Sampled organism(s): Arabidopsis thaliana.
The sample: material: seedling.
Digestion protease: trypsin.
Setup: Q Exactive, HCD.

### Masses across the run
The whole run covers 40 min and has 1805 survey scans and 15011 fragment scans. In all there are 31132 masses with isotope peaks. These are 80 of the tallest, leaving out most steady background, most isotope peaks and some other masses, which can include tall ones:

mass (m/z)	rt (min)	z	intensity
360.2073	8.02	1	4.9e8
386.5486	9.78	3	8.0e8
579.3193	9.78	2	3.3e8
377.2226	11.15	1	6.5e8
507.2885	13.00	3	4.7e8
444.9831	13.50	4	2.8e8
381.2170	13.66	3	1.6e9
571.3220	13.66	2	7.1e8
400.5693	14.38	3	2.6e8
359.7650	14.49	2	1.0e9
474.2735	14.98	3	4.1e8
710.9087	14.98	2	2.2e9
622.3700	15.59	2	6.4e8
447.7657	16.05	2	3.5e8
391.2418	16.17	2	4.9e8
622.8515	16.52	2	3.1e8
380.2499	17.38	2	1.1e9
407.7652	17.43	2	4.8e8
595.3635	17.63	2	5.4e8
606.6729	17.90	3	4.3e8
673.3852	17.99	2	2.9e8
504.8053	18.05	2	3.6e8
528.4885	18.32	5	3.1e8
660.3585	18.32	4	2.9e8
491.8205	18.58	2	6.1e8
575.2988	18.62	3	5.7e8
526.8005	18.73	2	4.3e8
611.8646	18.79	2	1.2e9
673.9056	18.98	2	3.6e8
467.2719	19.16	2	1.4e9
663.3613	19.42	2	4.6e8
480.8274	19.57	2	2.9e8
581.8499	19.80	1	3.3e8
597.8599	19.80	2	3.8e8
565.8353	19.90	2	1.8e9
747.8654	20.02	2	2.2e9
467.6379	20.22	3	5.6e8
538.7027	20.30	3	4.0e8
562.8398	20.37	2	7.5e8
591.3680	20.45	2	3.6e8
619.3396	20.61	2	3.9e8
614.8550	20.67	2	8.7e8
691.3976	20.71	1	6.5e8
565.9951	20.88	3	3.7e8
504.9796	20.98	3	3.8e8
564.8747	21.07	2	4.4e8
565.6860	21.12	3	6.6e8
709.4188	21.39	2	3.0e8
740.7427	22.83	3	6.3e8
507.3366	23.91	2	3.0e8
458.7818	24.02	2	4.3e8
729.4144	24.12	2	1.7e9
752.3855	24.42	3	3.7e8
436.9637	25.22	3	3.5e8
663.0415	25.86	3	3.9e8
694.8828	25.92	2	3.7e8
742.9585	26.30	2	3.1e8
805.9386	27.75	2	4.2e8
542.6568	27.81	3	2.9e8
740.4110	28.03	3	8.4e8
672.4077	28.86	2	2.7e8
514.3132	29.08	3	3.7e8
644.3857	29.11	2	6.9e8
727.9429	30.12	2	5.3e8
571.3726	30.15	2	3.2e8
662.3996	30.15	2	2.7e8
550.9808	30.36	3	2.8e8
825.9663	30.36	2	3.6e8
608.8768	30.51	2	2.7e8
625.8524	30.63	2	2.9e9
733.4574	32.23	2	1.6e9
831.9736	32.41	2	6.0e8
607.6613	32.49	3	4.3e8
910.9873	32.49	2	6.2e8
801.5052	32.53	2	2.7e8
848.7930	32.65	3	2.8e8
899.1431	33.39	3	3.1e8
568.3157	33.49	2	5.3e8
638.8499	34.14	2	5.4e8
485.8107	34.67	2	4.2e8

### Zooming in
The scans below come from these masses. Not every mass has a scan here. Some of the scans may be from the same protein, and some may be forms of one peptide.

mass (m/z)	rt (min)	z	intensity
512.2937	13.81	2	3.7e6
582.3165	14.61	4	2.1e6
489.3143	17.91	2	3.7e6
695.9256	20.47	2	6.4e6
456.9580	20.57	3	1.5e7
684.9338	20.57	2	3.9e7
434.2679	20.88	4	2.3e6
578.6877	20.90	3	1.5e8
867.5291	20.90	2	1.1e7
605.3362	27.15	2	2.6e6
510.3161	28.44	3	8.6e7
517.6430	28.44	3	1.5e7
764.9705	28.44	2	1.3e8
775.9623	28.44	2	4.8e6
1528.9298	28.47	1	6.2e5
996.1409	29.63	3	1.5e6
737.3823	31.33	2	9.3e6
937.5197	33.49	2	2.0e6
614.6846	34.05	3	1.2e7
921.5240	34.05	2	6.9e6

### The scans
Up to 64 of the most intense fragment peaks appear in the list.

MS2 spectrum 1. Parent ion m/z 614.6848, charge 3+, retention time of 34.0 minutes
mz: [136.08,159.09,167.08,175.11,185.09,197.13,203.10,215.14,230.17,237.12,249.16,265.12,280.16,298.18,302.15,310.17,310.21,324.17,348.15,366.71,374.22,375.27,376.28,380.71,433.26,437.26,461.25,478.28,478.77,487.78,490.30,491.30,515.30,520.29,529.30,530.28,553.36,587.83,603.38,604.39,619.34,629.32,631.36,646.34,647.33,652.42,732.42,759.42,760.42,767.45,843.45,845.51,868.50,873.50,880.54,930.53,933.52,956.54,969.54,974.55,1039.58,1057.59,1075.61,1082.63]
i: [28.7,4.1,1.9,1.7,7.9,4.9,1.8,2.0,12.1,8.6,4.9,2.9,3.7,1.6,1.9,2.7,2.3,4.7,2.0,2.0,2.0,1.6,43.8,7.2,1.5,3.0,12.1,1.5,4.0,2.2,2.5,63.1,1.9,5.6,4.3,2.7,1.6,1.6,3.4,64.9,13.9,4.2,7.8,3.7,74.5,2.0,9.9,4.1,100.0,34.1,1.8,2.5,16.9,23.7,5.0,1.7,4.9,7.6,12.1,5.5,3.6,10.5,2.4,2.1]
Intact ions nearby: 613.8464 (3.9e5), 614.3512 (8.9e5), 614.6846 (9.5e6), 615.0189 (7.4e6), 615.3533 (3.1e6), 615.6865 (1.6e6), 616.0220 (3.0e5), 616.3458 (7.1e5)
Leading candidate: [+229.1629]-GSSWLLTTYLDK[+229.1629]
Assignment confidence: 0.99
Protein: Probable plastid-lipid-associated protein 3, chloroplastic (PAP3, O82291)
Explained peaks: 136.08 imm. Y; 159.09 imm. W; 175.11 int TT-CO; 185.09 int TT-H2O; 197.13 int LT-H2O; 203.10 int TT; 215.14 int LT; 230.17 cleaved tag; 237.12 int TY-CO; 265.12 int TY; 374.22 b2; 376.28 y1; 433.26 a3; 461.25 b3; 491.30 y2; 604.39 y3; 619.34 a4; 629.32 b4-H2O; 647.33 b4; 732.42 a5; 760.42 b5; 767.45 y4; 845.51 a6; 868.50 y5; 873.50 b6; 956.54 b7-H2O; 969.54 y6; 974.55 b7; 1057.59 b8-H2O; 1075.61 b8; 1082.63 y7

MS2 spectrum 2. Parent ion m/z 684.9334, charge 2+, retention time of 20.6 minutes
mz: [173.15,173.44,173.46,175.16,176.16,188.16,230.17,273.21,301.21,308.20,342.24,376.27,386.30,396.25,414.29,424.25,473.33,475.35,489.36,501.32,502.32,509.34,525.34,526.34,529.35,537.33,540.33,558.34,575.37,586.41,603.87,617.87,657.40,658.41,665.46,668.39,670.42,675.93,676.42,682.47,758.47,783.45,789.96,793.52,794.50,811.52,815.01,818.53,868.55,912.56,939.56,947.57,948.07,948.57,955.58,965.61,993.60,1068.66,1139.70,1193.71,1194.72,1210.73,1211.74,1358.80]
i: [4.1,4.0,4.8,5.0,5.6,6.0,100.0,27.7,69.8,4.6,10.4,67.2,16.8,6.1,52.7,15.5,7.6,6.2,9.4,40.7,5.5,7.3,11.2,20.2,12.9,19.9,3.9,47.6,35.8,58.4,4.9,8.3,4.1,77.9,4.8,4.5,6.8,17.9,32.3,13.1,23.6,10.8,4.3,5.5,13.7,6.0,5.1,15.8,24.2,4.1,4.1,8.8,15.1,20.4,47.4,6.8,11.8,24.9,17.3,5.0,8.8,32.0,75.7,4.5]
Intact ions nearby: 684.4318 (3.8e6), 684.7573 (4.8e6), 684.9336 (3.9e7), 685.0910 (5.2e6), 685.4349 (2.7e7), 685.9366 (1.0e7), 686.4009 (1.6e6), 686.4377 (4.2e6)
Leading candidate: [+229.1629]-ALSGQPPLK[+229.1629]
Assignment confidence: 0.99
Protein: Probable plastid-lipid-associated protein 3, chloroplastic (PAP3, O82291)
Explained peaks: 230.17 cleaved tag; 273.21 a1; 301.21 b1; 308.20 int PPL; 342.24 y4^2; 376.27 y1; 386.30 a2; 414.29 b2; 473.33 a3; 489.36 y2; 501.32 b3; 540.33 b4-H2O; 558.34 b4; 586.41 y3; 665.46 y4-H2O; 668.39 b5-H2O; 675.93 p-H2O^2; 676.42 p-NH3^2; 783.45 b6; 794.50 y5-NH3; 811.52 y5; 868.55 y6; 955.58 y7; 993.60 b8; 1068.66 y8

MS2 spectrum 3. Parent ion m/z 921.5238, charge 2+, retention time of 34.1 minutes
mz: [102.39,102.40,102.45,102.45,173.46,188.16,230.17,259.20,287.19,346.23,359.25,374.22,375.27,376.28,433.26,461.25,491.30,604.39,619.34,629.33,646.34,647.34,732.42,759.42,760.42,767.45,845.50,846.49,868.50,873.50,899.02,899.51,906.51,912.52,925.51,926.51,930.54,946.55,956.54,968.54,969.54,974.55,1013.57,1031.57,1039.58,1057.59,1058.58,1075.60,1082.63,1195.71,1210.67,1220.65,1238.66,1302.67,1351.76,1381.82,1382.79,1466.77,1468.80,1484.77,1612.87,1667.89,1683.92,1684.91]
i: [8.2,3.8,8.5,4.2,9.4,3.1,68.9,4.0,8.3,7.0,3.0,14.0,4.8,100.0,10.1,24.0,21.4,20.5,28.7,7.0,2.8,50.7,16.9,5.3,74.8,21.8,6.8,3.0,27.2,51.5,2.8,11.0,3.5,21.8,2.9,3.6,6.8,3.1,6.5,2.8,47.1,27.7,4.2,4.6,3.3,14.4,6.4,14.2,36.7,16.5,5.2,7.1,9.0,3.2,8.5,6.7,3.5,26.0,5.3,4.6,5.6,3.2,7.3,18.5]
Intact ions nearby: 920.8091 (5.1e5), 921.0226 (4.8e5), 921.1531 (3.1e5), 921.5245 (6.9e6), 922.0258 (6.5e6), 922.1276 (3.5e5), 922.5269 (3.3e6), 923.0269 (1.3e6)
The same neutral mass as scan 1, in a different charge state and at about the same time. Recurring here: that scan's b8, y1, y2, y3, y4, y5, y6 and y7.
Leading candidate: [+229.1629]-GSSWLLTTYLDK[+229.1629]
Assignment confidence: 0.99
Protein: Probable plastid-lipid-associated protein 3, chloroplastic (PAP3, O82291)
Explained peaks: 230.17 cleaved tag; 259.20 a1; 287.19 b1; 346.23 a2; 359.25 y1-NH3; 374.22 b2; 376.28 y1; 433.26 a3; 461.25 b3; 491.30 y2; 604.39 y3; 619.34 a4; 629.33 b4-H2O; 647.34 b4; 732.42 a5; 760.42 b5; 767.45 y4; 845.50 a6; 868.50 y5; 873.50 b6; 912.52 p-H2O^2; 946.55 a7; 956.54 b7-H2O; 969.54 y6; 974.55 b7; 1057.59 b8-H2O; 1075.60 b8; 1082.63 y7; 1195.71 y8; 1210.67 a9; 1220.65 b9-H2O; 1238.66 b9; 1466.77 b11

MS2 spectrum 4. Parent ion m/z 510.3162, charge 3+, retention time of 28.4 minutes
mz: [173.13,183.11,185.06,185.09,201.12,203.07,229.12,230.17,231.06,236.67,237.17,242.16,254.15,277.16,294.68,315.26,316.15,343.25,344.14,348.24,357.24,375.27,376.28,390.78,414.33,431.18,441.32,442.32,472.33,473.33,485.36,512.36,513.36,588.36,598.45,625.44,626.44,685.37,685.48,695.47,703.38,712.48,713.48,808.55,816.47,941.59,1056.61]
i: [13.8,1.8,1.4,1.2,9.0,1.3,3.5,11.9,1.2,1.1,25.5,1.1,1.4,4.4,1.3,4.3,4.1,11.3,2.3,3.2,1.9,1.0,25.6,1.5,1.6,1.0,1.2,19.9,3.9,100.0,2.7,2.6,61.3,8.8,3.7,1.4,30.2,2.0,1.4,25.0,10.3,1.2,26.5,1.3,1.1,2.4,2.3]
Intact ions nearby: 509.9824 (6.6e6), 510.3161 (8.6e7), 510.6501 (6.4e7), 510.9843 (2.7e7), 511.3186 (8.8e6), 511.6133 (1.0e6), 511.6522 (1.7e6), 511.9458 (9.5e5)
Leading candidate: [+229.1629]-IVAISLDDPK[+229.1629]
Assignment confidence: 0.99
Protein: Soluble inorganic pyrophosphatase 6, chloroplastic (PPA6, Q9LXC9)
Explained peaks: 173.13 int IS-CO; 183.11 int IS-H2O; 201.12 int IS; 203.07 int DD-CO; 229.12 int LD; 230.17 cleaved tag; 231.06 int DD; 237.17 y2^2; 294.68 y3^2; 315.26 a1; 316.15 int SLD; 343.25 b1; 344.14 int LDD; 376.28 y1; 414.33 a2; 431.18 int SLDD; 442.32 b2; 473.33 y2; 485.36 a3; 513.36 b3; 588.36 y3; 598.45 a4; 626.44 b4; 685.37 y4-H2O; 685.48 a5; 695.47 b5-H2O; 703.38 y4; 713.48 b5; 808.55 b6-H2O; 816.47 y5; 941.59 b7; 1056.61 b8

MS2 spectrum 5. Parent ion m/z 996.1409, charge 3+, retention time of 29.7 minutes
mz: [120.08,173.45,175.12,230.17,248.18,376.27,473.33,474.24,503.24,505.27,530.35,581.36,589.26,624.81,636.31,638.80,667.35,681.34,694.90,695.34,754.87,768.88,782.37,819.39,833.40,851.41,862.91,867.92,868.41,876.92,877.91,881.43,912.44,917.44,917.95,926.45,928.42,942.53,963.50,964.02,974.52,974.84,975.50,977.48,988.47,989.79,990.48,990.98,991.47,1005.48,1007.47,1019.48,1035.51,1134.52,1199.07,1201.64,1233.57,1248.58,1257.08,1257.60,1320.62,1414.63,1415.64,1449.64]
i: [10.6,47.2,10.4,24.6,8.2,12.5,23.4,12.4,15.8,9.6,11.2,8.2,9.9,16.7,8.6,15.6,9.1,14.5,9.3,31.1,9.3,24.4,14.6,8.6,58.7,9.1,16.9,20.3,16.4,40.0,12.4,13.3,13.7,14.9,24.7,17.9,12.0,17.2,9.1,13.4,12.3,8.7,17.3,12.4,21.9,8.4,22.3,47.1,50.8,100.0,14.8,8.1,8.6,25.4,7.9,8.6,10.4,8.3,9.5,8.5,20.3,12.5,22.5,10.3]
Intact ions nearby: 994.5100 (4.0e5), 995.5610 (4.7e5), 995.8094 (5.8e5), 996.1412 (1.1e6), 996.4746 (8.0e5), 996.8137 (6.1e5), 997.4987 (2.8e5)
Leading candidate: [+229.1629]-EDDREAPSFLFESVEPGSQMSSVGR with an M+1 precursor
Assignment confidence: 0.99
Protein: Anthranilate synthase alpha subunit 1, chloroplastic (ASA1, P32068)
Explained peaks: 120.08 imm. F; 175.12 y1; 230.17 cleaved tag; 474.24 b2; 503.24 y10^2; 505.27 y5; 589.26 b3; 636.31 y6; 638.80 b9^2; 695.34 b10^2; 768.88 b11^2; 833.40 b12^2; 851.41 y8; 867.92 b13-H2O^2; 868.41 b13-NH3^2; 876.92 b13^2; 917.44 b14-H2O^2; 917.95 b14-NH3^2; 926.45 b14^2; 928.42 b6-NH3; 989.79 p-H2O^3; 990.98 b15^2; 1005.48 y10; 1134.52 y11; 1199.07 y22^2; 1233.57 y12; 1320.62 y13; 1449.64 y14

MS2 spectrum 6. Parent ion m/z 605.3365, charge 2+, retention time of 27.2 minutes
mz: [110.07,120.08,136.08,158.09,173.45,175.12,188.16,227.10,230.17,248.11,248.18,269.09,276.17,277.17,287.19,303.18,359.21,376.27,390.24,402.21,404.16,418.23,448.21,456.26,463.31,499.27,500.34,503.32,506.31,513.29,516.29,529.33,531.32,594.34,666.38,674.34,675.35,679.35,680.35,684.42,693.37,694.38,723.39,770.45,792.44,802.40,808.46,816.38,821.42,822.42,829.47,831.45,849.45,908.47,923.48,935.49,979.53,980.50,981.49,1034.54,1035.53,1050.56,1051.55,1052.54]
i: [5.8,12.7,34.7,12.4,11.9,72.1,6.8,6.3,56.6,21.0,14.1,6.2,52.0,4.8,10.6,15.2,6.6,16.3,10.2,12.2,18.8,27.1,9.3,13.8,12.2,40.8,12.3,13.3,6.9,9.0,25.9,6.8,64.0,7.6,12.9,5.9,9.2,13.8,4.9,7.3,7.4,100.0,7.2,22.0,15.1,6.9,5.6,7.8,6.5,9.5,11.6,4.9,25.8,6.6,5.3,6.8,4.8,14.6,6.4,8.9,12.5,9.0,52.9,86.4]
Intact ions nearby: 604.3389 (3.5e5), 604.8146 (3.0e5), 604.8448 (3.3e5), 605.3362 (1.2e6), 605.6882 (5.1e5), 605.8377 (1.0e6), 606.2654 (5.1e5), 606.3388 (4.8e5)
Leading candidate: [+229.1629]-GMIYPPFR
Assignment confidence: 0.98
Protein: NADP-dependent malic enzyme 4, chloroplastic (NADP-ME4, Q9CA83)
Explained peaks: 120.08 imm. F; 136.08 imm. Y; 158.09 y1-NH3; 175.12 y1; 230.17 cleaved tag; 287.19 b1; 390.24 a2; 402.21 y3-NH3; 418.23 b2; 499.27 y4-NH3; 503.32 a3; 516.29 y4; 531.32 b3; 666.38 a4; 679.35 y5; 694.38 b4; 792.44 y6; 923.48 y7

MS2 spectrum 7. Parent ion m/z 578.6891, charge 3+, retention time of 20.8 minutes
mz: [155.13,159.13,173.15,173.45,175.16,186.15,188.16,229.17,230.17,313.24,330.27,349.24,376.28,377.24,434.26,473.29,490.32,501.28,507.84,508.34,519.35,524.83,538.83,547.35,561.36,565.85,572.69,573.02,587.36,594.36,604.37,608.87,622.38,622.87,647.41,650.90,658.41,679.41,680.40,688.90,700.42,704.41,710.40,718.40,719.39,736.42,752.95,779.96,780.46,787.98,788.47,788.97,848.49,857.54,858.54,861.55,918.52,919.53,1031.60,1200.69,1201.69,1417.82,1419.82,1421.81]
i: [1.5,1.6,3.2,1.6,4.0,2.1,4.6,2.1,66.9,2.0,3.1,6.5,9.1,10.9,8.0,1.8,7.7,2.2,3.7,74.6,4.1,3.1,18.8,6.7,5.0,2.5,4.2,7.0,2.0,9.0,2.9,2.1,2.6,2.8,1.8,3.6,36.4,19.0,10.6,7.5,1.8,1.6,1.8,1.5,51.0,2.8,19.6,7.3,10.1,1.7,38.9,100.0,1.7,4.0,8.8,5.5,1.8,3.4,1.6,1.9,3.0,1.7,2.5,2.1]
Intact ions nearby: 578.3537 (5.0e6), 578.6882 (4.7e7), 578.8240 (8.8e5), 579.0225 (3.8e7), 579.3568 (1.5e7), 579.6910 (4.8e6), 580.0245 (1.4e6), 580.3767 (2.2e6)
Leading candidate: [+229.1629]-FGLGDK[+229.1629]PANK[+229.1629]
Assignment confidence: 0.99
Protein: Soluble inorganic pyrophosphatase 6, chloroplastic (PPA6, Q9LXC9)
Explained peaks: 230.17 cleaved tag; 349.24 a1; 376.28 y1; 377.24 b1; 434.26 b2; 473.29 y2-NH3; 490.32 y2; 508.34 y5^2; 519.35 a3; 538.83 b6^2; 547.35 b3; 561.36 y3; 565.85 y6^2; 572.69 p-H2O^3; 573.02 p-NH3^3; 587.36 b7^2; 594.36 y7^2; 604.37 b4; 622.87 b8^2; 650.90 y8^2; 658.41 y4; 679.41 y9^2; 719.39 b5

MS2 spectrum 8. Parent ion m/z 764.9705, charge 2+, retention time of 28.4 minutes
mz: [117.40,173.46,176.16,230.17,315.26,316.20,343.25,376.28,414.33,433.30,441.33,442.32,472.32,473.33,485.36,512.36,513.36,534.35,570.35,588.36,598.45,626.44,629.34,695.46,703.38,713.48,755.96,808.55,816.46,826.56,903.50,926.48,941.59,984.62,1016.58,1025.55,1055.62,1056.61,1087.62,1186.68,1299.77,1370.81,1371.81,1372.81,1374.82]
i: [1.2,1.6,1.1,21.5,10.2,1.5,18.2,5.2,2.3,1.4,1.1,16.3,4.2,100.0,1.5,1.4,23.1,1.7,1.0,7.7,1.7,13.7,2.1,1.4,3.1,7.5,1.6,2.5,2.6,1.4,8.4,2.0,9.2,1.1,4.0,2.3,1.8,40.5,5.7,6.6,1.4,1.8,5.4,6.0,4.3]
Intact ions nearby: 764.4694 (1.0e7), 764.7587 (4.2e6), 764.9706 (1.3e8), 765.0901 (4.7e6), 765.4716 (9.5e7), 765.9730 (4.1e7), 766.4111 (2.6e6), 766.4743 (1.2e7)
Same neutral mass as scan 4, at another charge and at about the same time. Shared peaks include that scan's b5, b7, b8, y1, y2, y3, y4 and y5.
Leading candidate: [+229.1629]-IVAISLDDPK[+229.1629]
Assignment confidence: 0.99
Protein: Soluble inorganic pyrophosphatase 6, chloroplastic (PPA6, Q9LXC9)
Explained peaks: 230.17 cleaved tag; 315.26 a1; 343.25 b1; 376.28 y1; 414.33 a2; 442.32 b2; 473.33 y2; 485.36 a3; 513.36 b3; 570.35 y3-H2O; 588.36 y3; 598.45 a4; 626.44 b4; 695.46 b5-H2O; 703.38 y4; 713.48 b5; 755.96 p-H2O^2; 808.55 b6-H2O; 816.46 y5; 826.56 b6; 903.50 y6; 941.59 b7; 1016.58 y7; 1056.61 b8; 1087.62 y8; 1186.68 y9

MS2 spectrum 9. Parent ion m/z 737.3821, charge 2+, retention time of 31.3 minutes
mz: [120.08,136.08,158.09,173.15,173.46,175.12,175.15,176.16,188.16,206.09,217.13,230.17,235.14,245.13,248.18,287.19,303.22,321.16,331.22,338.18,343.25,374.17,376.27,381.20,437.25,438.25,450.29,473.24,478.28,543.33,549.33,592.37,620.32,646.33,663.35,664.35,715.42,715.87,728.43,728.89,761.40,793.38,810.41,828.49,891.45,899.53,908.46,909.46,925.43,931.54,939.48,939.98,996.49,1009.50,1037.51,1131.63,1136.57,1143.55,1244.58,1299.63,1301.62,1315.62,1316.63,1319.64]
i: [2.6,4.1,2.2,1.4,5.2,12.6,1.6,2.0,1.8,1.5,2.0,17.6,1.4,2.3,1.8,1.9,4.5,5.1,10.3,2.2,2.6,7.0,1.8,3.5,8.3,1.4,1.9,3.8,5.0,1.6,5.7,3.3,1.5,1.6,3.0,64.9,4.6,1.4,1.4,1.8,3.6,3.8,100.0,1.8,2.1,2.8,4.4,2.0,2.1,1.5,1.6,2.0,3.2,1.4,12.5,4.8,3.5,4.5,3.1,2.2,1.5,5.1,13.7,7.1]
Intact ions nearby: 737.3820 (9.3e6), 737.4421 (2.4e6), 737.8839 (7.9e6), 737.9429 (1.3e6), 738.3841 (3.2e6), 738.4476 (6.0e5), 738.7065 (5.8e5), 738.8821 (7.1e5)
Leading candidate: [+229.1629]-TFADPFEVYR
Assignment confidence: 0.99
Protein: Anthranilate synthase alpha subunit 1, chloroplastic (ASA1, P32068)
Explained peaks: 120.08 imm. F; 136.08 imm. Y; 158.09 y1-NH3; 175.12 y1; 217.13 int PF-CO; 230.17 cleaved tag; 245.13 int PF; 303.22 a1; 321.16 y2-NH3; 331.22 b1; 338.18 y2; 374.17 int PFE; 437.25 y3; 450.29 a2; 473.24 int PFEV; 478.28 b2; 549.33 b3; 646.33 b4-H2O; 664.35 b4; 761.40 b5; 793.38 y6-NH3; 810.41 y6; 908.46 b6; 925.43 y7; 996.49 y8; 1037.51 b7; 1136.57 b8; 1143.55 y9; 1299.63 b9

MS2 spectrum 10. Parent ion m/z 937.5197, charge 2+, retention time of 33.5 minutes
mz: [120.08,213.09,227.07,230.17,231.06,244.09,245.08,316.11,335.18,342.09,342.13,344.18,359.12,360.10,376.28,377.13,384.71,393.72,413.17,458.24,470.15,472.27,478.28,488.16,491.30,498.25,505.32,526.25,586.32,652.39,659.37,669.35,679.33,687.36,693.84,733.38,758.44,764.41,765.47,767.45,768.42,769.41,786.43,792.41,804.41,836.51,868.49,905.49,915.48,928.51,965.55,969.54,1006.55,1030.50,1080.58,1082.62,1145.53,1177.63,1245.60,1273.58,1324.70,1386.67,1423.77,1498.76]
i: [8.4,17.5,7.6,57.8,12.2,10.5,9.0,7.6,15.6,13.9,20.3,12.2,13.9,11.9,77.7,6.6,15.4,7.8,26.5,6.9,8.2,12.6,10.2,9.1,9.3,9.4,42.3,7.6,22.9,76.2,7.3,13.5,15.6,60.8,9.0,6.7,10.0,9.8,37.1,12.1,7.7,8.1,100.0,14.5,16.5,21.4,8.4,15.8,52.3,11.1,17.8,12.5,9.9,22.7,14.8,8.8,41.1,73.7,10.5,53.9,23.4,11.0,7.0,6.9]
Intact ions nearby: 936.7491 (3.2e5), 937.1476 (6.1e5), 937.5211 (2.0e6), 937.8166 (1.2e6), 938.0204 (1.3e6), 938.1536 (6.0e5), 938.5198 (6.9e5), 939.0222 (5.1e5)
Against scan 3, the neutral mass is about 31.99 Da heavier. Shared peaks include scan 3's y1, y2, y4, y5, y6 and y7. Moved by the same mass: scan 3's b4 to 679.33, b5 to 792.41, b6 to 905.49, b7 to 1006.55, b11 to 1498.76.
Leading candidate: [+229.1629]-GSSW[+31.9898]LLTTYLDK[+229.1629]
Assignment confidence: 0.85
Protein: Probable plastid-lipid-associated protein 3, chloroplastic (PAP3, O82291)
Explained peaks: 230.17 cleaved tag; 376.28 y1; 491.30 y2; 679.33 b4; 764.41 a5; 767.45 y4; 792.41 b5; 868.49 y5; 905.49 b6; 928.51 p-H2O^2; 969.54 y6; 1006.55 b7; 1082.62 y7; 1498.76 b11

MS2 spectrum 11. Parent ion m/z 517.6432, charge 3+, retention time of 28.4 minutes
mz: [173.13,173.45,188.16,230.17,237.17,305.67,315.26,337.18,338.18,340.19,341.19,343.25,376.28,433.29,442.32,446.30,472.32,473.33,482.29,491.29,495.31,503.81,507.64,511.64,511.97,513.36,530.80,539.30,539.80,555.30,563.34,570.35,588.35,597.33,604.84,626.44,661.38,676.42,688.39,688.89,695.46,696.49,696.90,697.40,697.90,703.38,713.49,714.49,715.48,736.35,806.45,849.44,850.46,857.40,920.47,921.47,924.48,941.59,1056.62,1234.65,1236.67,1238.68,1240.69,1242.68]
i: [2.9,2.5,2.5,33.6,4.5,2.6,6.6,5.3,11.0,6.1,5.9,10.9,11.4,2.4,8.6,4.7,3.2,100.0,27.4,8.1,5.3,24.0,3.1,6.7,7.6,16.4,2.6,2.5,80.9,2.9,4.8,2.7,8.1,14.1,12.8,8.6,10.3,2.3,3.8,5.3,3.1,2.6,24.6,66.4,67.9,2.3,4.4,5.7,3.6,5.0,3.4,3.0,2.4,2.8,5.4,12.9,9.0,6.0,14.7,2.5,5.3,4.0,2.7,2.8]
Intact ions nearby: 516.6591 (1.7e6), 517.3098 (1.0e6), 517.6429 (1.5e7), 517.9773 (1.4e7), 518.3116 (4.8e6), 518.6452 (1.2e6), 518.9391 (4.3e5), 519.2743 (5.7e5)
Relative to scan 4, the neutral mass is about 21.98 Da heavier. Shared peaks include scan 4's b1, b2, b3, b4, y1, y2, y2^2 and y3.
Leading candidate: [+229.1629]-IVAISLDDPK[+229.1629] plus a sodium ion in place of a proton (+21.982 Da), site not determined
Assignment confidence: 0.90
Protein: Soluble inorganic pyrophosphatase 6, chloroplastic (PPA6, Q9LXC9)
Explained peaks: 230.17 cleaved tag; 237.17 y2^2; 315.26 a1; 343.25 b1; 376.28 y1; 442.32 b2; 473.33 y2; 511.64 p-H2O^3; 511.97 p-H2O^3 M+1; 513.36 b3; 555.30 y8^2; 570.35 y3-H2O; 588.35 y3; 604.84 y9^2; 626.44 b4; 695.46 b5-H2O

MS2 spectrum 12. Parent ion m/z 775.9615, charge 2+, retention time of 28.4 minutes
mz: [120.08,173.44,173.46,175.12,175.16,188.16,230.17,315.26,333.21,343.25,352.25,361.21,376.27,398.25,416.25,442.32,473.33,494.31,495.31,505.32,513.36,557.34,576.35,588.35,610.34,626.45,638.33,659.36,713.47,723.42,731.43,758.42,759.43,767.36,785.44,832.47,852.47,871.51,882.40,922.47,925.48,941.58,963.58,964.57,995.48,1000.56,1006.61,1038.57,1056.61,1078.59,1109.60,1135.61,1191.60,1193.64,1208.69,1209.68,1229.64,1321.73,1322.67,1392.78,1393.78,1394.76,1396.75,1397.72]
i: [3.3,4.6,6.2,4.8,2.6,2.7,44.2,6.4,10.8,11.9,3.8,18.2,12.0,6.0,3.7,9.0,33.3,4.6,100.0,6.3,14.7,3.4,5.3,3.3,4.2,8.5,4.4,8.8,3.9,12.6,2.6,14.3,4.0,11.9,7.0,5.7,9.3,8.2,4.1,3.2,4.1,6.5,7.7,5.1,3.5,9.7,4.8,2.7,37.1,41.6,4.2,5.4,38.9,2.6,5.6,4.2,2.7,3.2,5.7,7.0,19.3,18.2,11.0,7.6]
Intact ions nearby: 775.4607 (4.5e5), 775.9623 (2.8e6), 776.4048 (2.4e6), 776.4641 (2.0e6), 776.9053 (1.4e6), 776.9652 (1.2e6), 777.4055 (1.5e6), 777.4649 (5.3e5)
The same neutral mass as scan 11, in a different charge state and at about the same time. A modification may sit on another residue here, which would move the fragments between the two sites. The peaks in common include that scan's b1, b2, b3, b4, y1 and y2.
Leading candidate: [+229.1629]-IVAISLDDPK[+229.1629] with a sodium ion in place of a proton (+21.982 Da); the site is not settled
Assignment confidence: 0.90
Protein: Soluble inorganic pyrophosphatase 6, chloroplastic (PPA6, Q9LXC9)
Explained peaks: 230.17 cleaved tag; 315.26 a1; 343.25 b1; 376.27 y1; 442.32 b2; 473.33 y2; 513.36 b3; 610.34 y3; 626.45 b4; 713.47 b5; 925.48 y6; 941.58 b7; 1038.57 y7; 1078.59 b8; 1109.60 y8

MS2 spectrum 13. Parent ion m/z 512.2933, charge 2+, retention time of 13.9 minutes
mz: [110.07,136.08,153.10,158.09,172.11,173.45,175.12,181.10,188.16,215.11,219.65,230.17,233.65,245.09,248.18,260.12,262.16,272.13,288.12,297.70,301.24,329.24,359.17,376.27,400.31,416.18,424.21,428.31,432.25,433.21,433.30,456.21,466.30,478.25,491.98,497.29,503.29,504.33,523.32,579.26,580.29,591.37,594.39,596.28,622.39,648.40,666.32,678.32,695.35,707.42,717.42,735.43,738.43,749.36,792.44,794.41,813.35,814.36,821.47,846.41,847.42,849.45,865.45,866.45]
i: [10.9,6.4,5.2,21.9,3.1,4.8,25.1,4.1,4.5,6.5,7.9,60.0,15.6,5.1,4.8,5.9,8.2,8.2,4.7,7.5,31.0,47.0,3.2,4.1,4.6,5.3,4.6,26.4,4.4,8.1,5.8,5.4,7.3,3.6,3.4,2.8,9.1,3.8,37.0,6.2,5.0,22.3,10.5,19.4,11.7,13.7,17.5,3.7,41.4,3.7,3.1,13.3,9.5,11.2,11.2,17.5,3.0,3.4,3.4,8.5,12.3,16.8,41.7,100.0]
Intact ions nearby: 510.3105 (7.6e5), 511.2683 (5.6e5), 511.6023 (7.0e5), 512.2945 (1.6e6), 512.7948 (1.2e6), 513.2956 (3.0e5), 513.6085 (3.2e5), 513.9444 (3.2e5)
Leading candidate: [+229.1629]-VVYGSGGR
Assignment confidence: 0.99
Protein: Inactive GDSL esterase/lipase-like protein 25 (MVP1, Q7XA74)
Explained peaks: 136.08 imm. Y; 158.09 y1-NH3; 175.12 y1; 215.11 y2-NH3; 230.17 cleaved tag; 272.13 y3-NH3; 301.24 a1; 329.24 b1; 359.17 y4-NH3; 400.31 a2; 416.18 y5-NH3; 428.31 b2; 433.21 y5; 503.29 p-H2O^2; 591.37 b3; 596.28 y6; 648.40 b4; 678.32 y7-NH3; 695.35 y7; 707.42 a5; 717.42 b5-H2O; 735.43 b5; 792.44 b6

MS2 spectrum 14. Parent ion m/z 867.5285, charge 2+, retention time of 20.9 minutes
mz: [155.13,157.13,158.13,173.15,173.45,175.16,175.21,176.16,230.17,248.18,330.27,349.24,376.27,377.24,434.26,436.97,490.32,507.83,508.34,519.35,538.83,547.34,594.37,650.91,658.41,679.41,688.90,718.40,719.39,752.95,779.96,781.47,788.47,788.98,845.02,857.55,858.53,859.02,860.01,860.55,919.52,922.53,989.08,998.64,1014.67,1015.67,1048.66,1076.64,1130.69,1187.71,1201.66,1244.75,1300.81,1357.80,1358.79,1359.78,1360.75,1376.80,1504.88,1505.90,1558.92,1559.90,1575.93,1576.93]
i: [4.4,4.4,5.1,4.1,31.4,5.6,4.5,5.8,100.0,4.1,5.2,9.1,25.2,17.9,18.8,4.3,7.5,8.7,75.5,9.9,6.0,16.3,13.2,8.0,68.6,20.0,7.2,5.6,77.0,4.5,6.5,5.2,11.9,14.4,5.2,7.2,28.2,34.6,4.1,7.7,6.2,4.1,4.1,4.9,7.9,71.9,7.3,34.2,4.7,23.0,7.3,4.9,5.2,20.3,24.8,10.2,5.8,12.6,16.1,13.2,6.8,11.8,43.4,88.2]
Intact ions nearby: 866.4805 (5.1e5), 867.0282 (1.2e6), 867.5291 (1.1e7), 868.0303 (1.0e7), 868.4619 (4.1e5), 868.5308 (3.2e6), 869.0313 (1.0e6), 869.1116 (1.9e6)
Same neutral mass as scan 7, at another charge and at about the same time. Shared peaks include that scan's b6^2, y1, y2, y4, y5^2, y7^2, y8^2 and y9^2.
Leading candidate: [+229.1629]-FGLGDK[+229.1629]PANK[+229.1629]
Assignment confidence: 0.99
Protein: Soluble inorganic pyrophosphatase 6, chloroplastic (PPA6, Q9LXC9)
Explained peaks: 230.17 cleaved tag; 349.24 a1; 376.27 y1; 377.24 b1; 434.26 b2; 490.32 y2; 508.34 y5^2; 519.35 a3; 538.83 b6^2; 547.34 b3; 594.37 y7^2; 650.91 y8^2; 658.41 y4; 679.41 y9^2; 719.39 b5; 858.53 p-H2O^2; 859.02 p-NH3^2; 998.64 y5-NH3; 1015.67 y5; 1048.66 a6; 1076.64 b6; 1130.69 y6; 1187.71 y7; 1244.75 b8; 1300.81 y8; 1357.80 y9; 1358.79 b9

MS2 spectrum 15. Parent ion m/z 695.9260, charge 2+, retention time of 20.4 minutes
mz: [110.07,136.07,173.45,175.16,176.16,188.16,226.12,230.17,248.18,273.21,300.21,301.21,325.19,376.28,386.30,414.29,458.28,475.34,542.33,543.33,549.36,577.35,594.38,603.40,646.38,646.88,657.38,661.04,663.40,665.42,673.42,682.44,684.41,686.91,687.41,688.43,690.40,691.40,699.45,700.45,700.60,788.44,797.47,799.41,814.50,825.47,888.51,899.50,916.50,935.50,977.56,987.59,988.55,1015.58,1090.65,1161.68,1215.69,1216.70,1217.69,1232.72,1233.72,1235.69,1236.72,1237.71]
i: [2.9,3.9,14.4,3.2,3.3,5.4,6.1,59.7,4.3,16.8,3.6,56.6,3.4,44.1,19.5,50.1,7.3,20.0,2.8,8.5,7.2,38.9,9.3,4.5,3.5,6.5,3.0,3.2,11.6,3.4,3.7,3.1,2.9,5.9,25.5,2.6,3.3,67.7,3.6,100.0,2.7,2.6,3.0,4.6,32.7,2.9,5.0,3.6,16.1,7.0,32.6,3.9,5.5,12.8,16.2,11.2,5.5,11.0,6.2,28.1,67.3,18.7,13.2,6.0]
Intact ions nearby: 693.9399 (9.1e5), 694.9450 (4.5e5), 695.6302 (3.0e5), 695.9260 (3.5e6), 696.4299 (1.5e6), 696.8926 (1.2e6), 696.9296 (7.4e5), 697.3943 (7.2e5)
Leading candidate: [+229.1629]-AIYNPQVK[+229.1629]
Assignment confidence: 0.99
Protein: Soluble inorganic pyrophosphatase 6, chloroplastic (PPA6, Q9LXC9)
Explained peaks: 136.07 imm. Y; 226.12 int PQ; 230.17 cleaved tag; 273.21 a1; 301.21 b1; 325.19 int PQV; 376.28 y1; 386.30 a2; 414.29 b2; 475.34 y2; 549.36 a3; 577.35 b3; 603.40 y3; 663.40 a4; 687.41 p-NH3^2; 691.40 b4; 700.45 y4; 788.44 b5; 797.47 y5-NH3; 814.50 y5; 888.51 a6; 916.50 b6; 977.56 y6; 1015.58 b7; 1090.65 y7

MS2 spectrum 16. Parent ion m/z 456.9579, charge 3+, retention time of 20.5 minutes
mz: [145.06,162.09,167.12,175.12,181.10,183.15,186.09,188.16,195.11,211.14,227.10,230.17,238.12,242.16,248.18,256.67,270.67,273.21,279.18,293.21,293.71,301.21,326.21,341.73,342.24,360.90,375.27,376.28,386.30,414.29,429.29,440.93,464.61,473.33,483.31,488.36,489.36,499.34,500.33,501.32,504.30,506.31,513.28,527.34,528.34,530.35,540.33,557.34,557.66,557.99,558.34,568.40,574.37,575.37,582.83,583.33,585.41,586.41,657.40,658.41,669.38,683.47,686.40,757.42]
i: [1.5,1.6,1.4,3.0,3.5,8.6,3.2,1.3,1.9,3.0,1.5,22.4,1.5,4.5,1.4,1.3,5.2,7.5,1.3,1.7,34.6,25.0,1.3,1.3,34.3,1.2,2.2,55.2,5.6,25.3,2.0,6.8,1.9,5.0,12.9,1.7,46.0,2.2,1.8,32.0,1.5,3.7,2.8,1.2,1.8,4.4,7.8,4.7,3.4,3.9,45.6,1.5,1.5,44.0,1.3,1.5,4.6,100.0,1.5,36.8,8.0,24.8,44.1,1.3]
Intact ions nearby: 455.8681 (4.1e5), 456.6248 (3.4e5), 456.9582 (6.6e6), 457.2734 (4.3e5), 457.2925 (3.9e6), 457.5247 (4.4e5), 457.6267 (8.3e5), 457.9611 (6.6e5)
Same neutral mass as scan 2, at another charge and at about the same time. Recurring here: scan 2's b1, b2, b3, b4, y1, y2, y3 and y4^2.
Leading candidate: [+229.1629]-ALSGQPPLK[+229.1629]
Assignment confidence: 0.99
Protein: Probable plastid-lipid-associated protein 3, chloroplastic (PAP3, O82291)
Explained peaks: 145.06 int SG; 167.12 int PP-CO; 183.15 int PL-CO; 186.09 int GQ; 195.11 int PP; 211.14 int PL; 230.17 cleaved tag; 273.21 a1; 293.71 y3^2; 301.21 b1; 342.24 y4^2; 376.28 y1; 386.30 a2; 414.29 b2; 473.33 a3; 483.31 b3-H2O; 489.36 y2; 501.32 b3; 530.35 a4; 540.33 b4-H2O; 558.34 b4; 568.40 y3-H2O; 586.41 y3; 658.41 a5; 669.38 b5-NH3; 683.47 y4; 686.40 b5

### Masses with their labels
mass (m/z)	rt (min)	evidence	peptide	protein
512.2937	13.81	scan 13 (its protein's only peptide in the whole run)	[+229.1629]-VVYGSGGR	MVP1 (rests on one peptide)
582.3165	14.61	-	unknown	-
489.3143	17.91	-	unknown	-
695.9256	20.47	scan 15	[+229.1629]-AIYNPQVK[+229.1629]	PPA6
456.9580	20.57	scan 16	[+229.1629]-ALSGQPPLK[+229.1629]	PAP3
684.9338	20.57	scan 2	[+229.1629]-ALSGQPPLK[+229.1629]	PAP3
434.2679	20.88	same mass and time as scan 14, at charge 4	[+229.1629]-FGLGDK[+229.1629]PANK[+229.1629]	PPA6
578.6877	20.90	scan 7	[+229.1629]-FGLGDK[+229.1629]PANK[+229.1629]	PPA6
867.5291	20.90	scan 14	[+229.1629]-FGLGDK[+229.1629]PANK[+229.1629]	PPA6
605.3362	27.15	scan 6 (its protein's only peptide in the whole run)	[+229.1629]-GMIYPPFR	NADP-ME4 (rests on one peptide)
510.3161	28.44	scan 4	[+229.1629]-IVAISLDDPK[+229.1629]	PPA6
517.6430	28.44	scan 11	[+229.1629]-IVAISLDDPK[+229.1629] + a sodium ion in place of a proton (+21.982 Da) (site open)	PPA6
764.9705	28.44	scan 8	[+229.1629]-IVAISLDDPK[+229.1629]	PPA6
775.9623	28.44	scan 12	[+229.1629]-IVAISLDDPK[+229.1629] with a sodium ion in place of a proton (+21.982 Da); the site is not settled	PPA6
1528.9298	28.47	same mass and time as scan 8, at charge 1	[+229.1629]-IVAISLDDPK[+229.1629]	PPA6
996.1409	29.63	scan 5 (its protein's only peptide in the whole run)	[+229.1629]-EDDREAPSFLFESVEPGSQMSSVGR with an M+1 precursor	ASA1 (rests on one peptide)
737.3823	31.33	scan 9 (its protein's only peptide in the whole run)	[+229.1629]-TFADPFEVYR	ASA1 (rests on one peptide)
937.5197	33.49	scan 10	[+229.1629]-GSSW[+31.9898]LLTTYLDK[+229.1629]	PAP3
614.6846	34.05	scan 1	[+229.1629]-GSSWLLTTYLDK[+229.1629]	PAP3
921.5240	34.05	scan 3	[+229.1629]-GSSWLLTTYLDK[+229.1629]	PAP3

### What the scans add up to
- Scans 1, 2, 3, 10 and 16: 2 peptides of Probable plastid-lipid-associated protein 3, chloroplastic (PAP3, O82291). These scans cover residues 325-333 and 341-352 of its 376 residues.
- Scans 4, 7, 8, 11, 12, 14 and 15: 3 peptides of Soluble inorganic pyrophosphatase 6, chloroplastic (PPA6, Q9LXC9). These scans cover residues 59-66, 213-222 and 261-270 of its 300 residues.
- Scans 5 and 9: 2 peptides of Anthranilate synthase alpha subunit 1, chloroplastic (ASA1, P32068). These scans cover residues 103-127 and 338-347 of its 595 residues.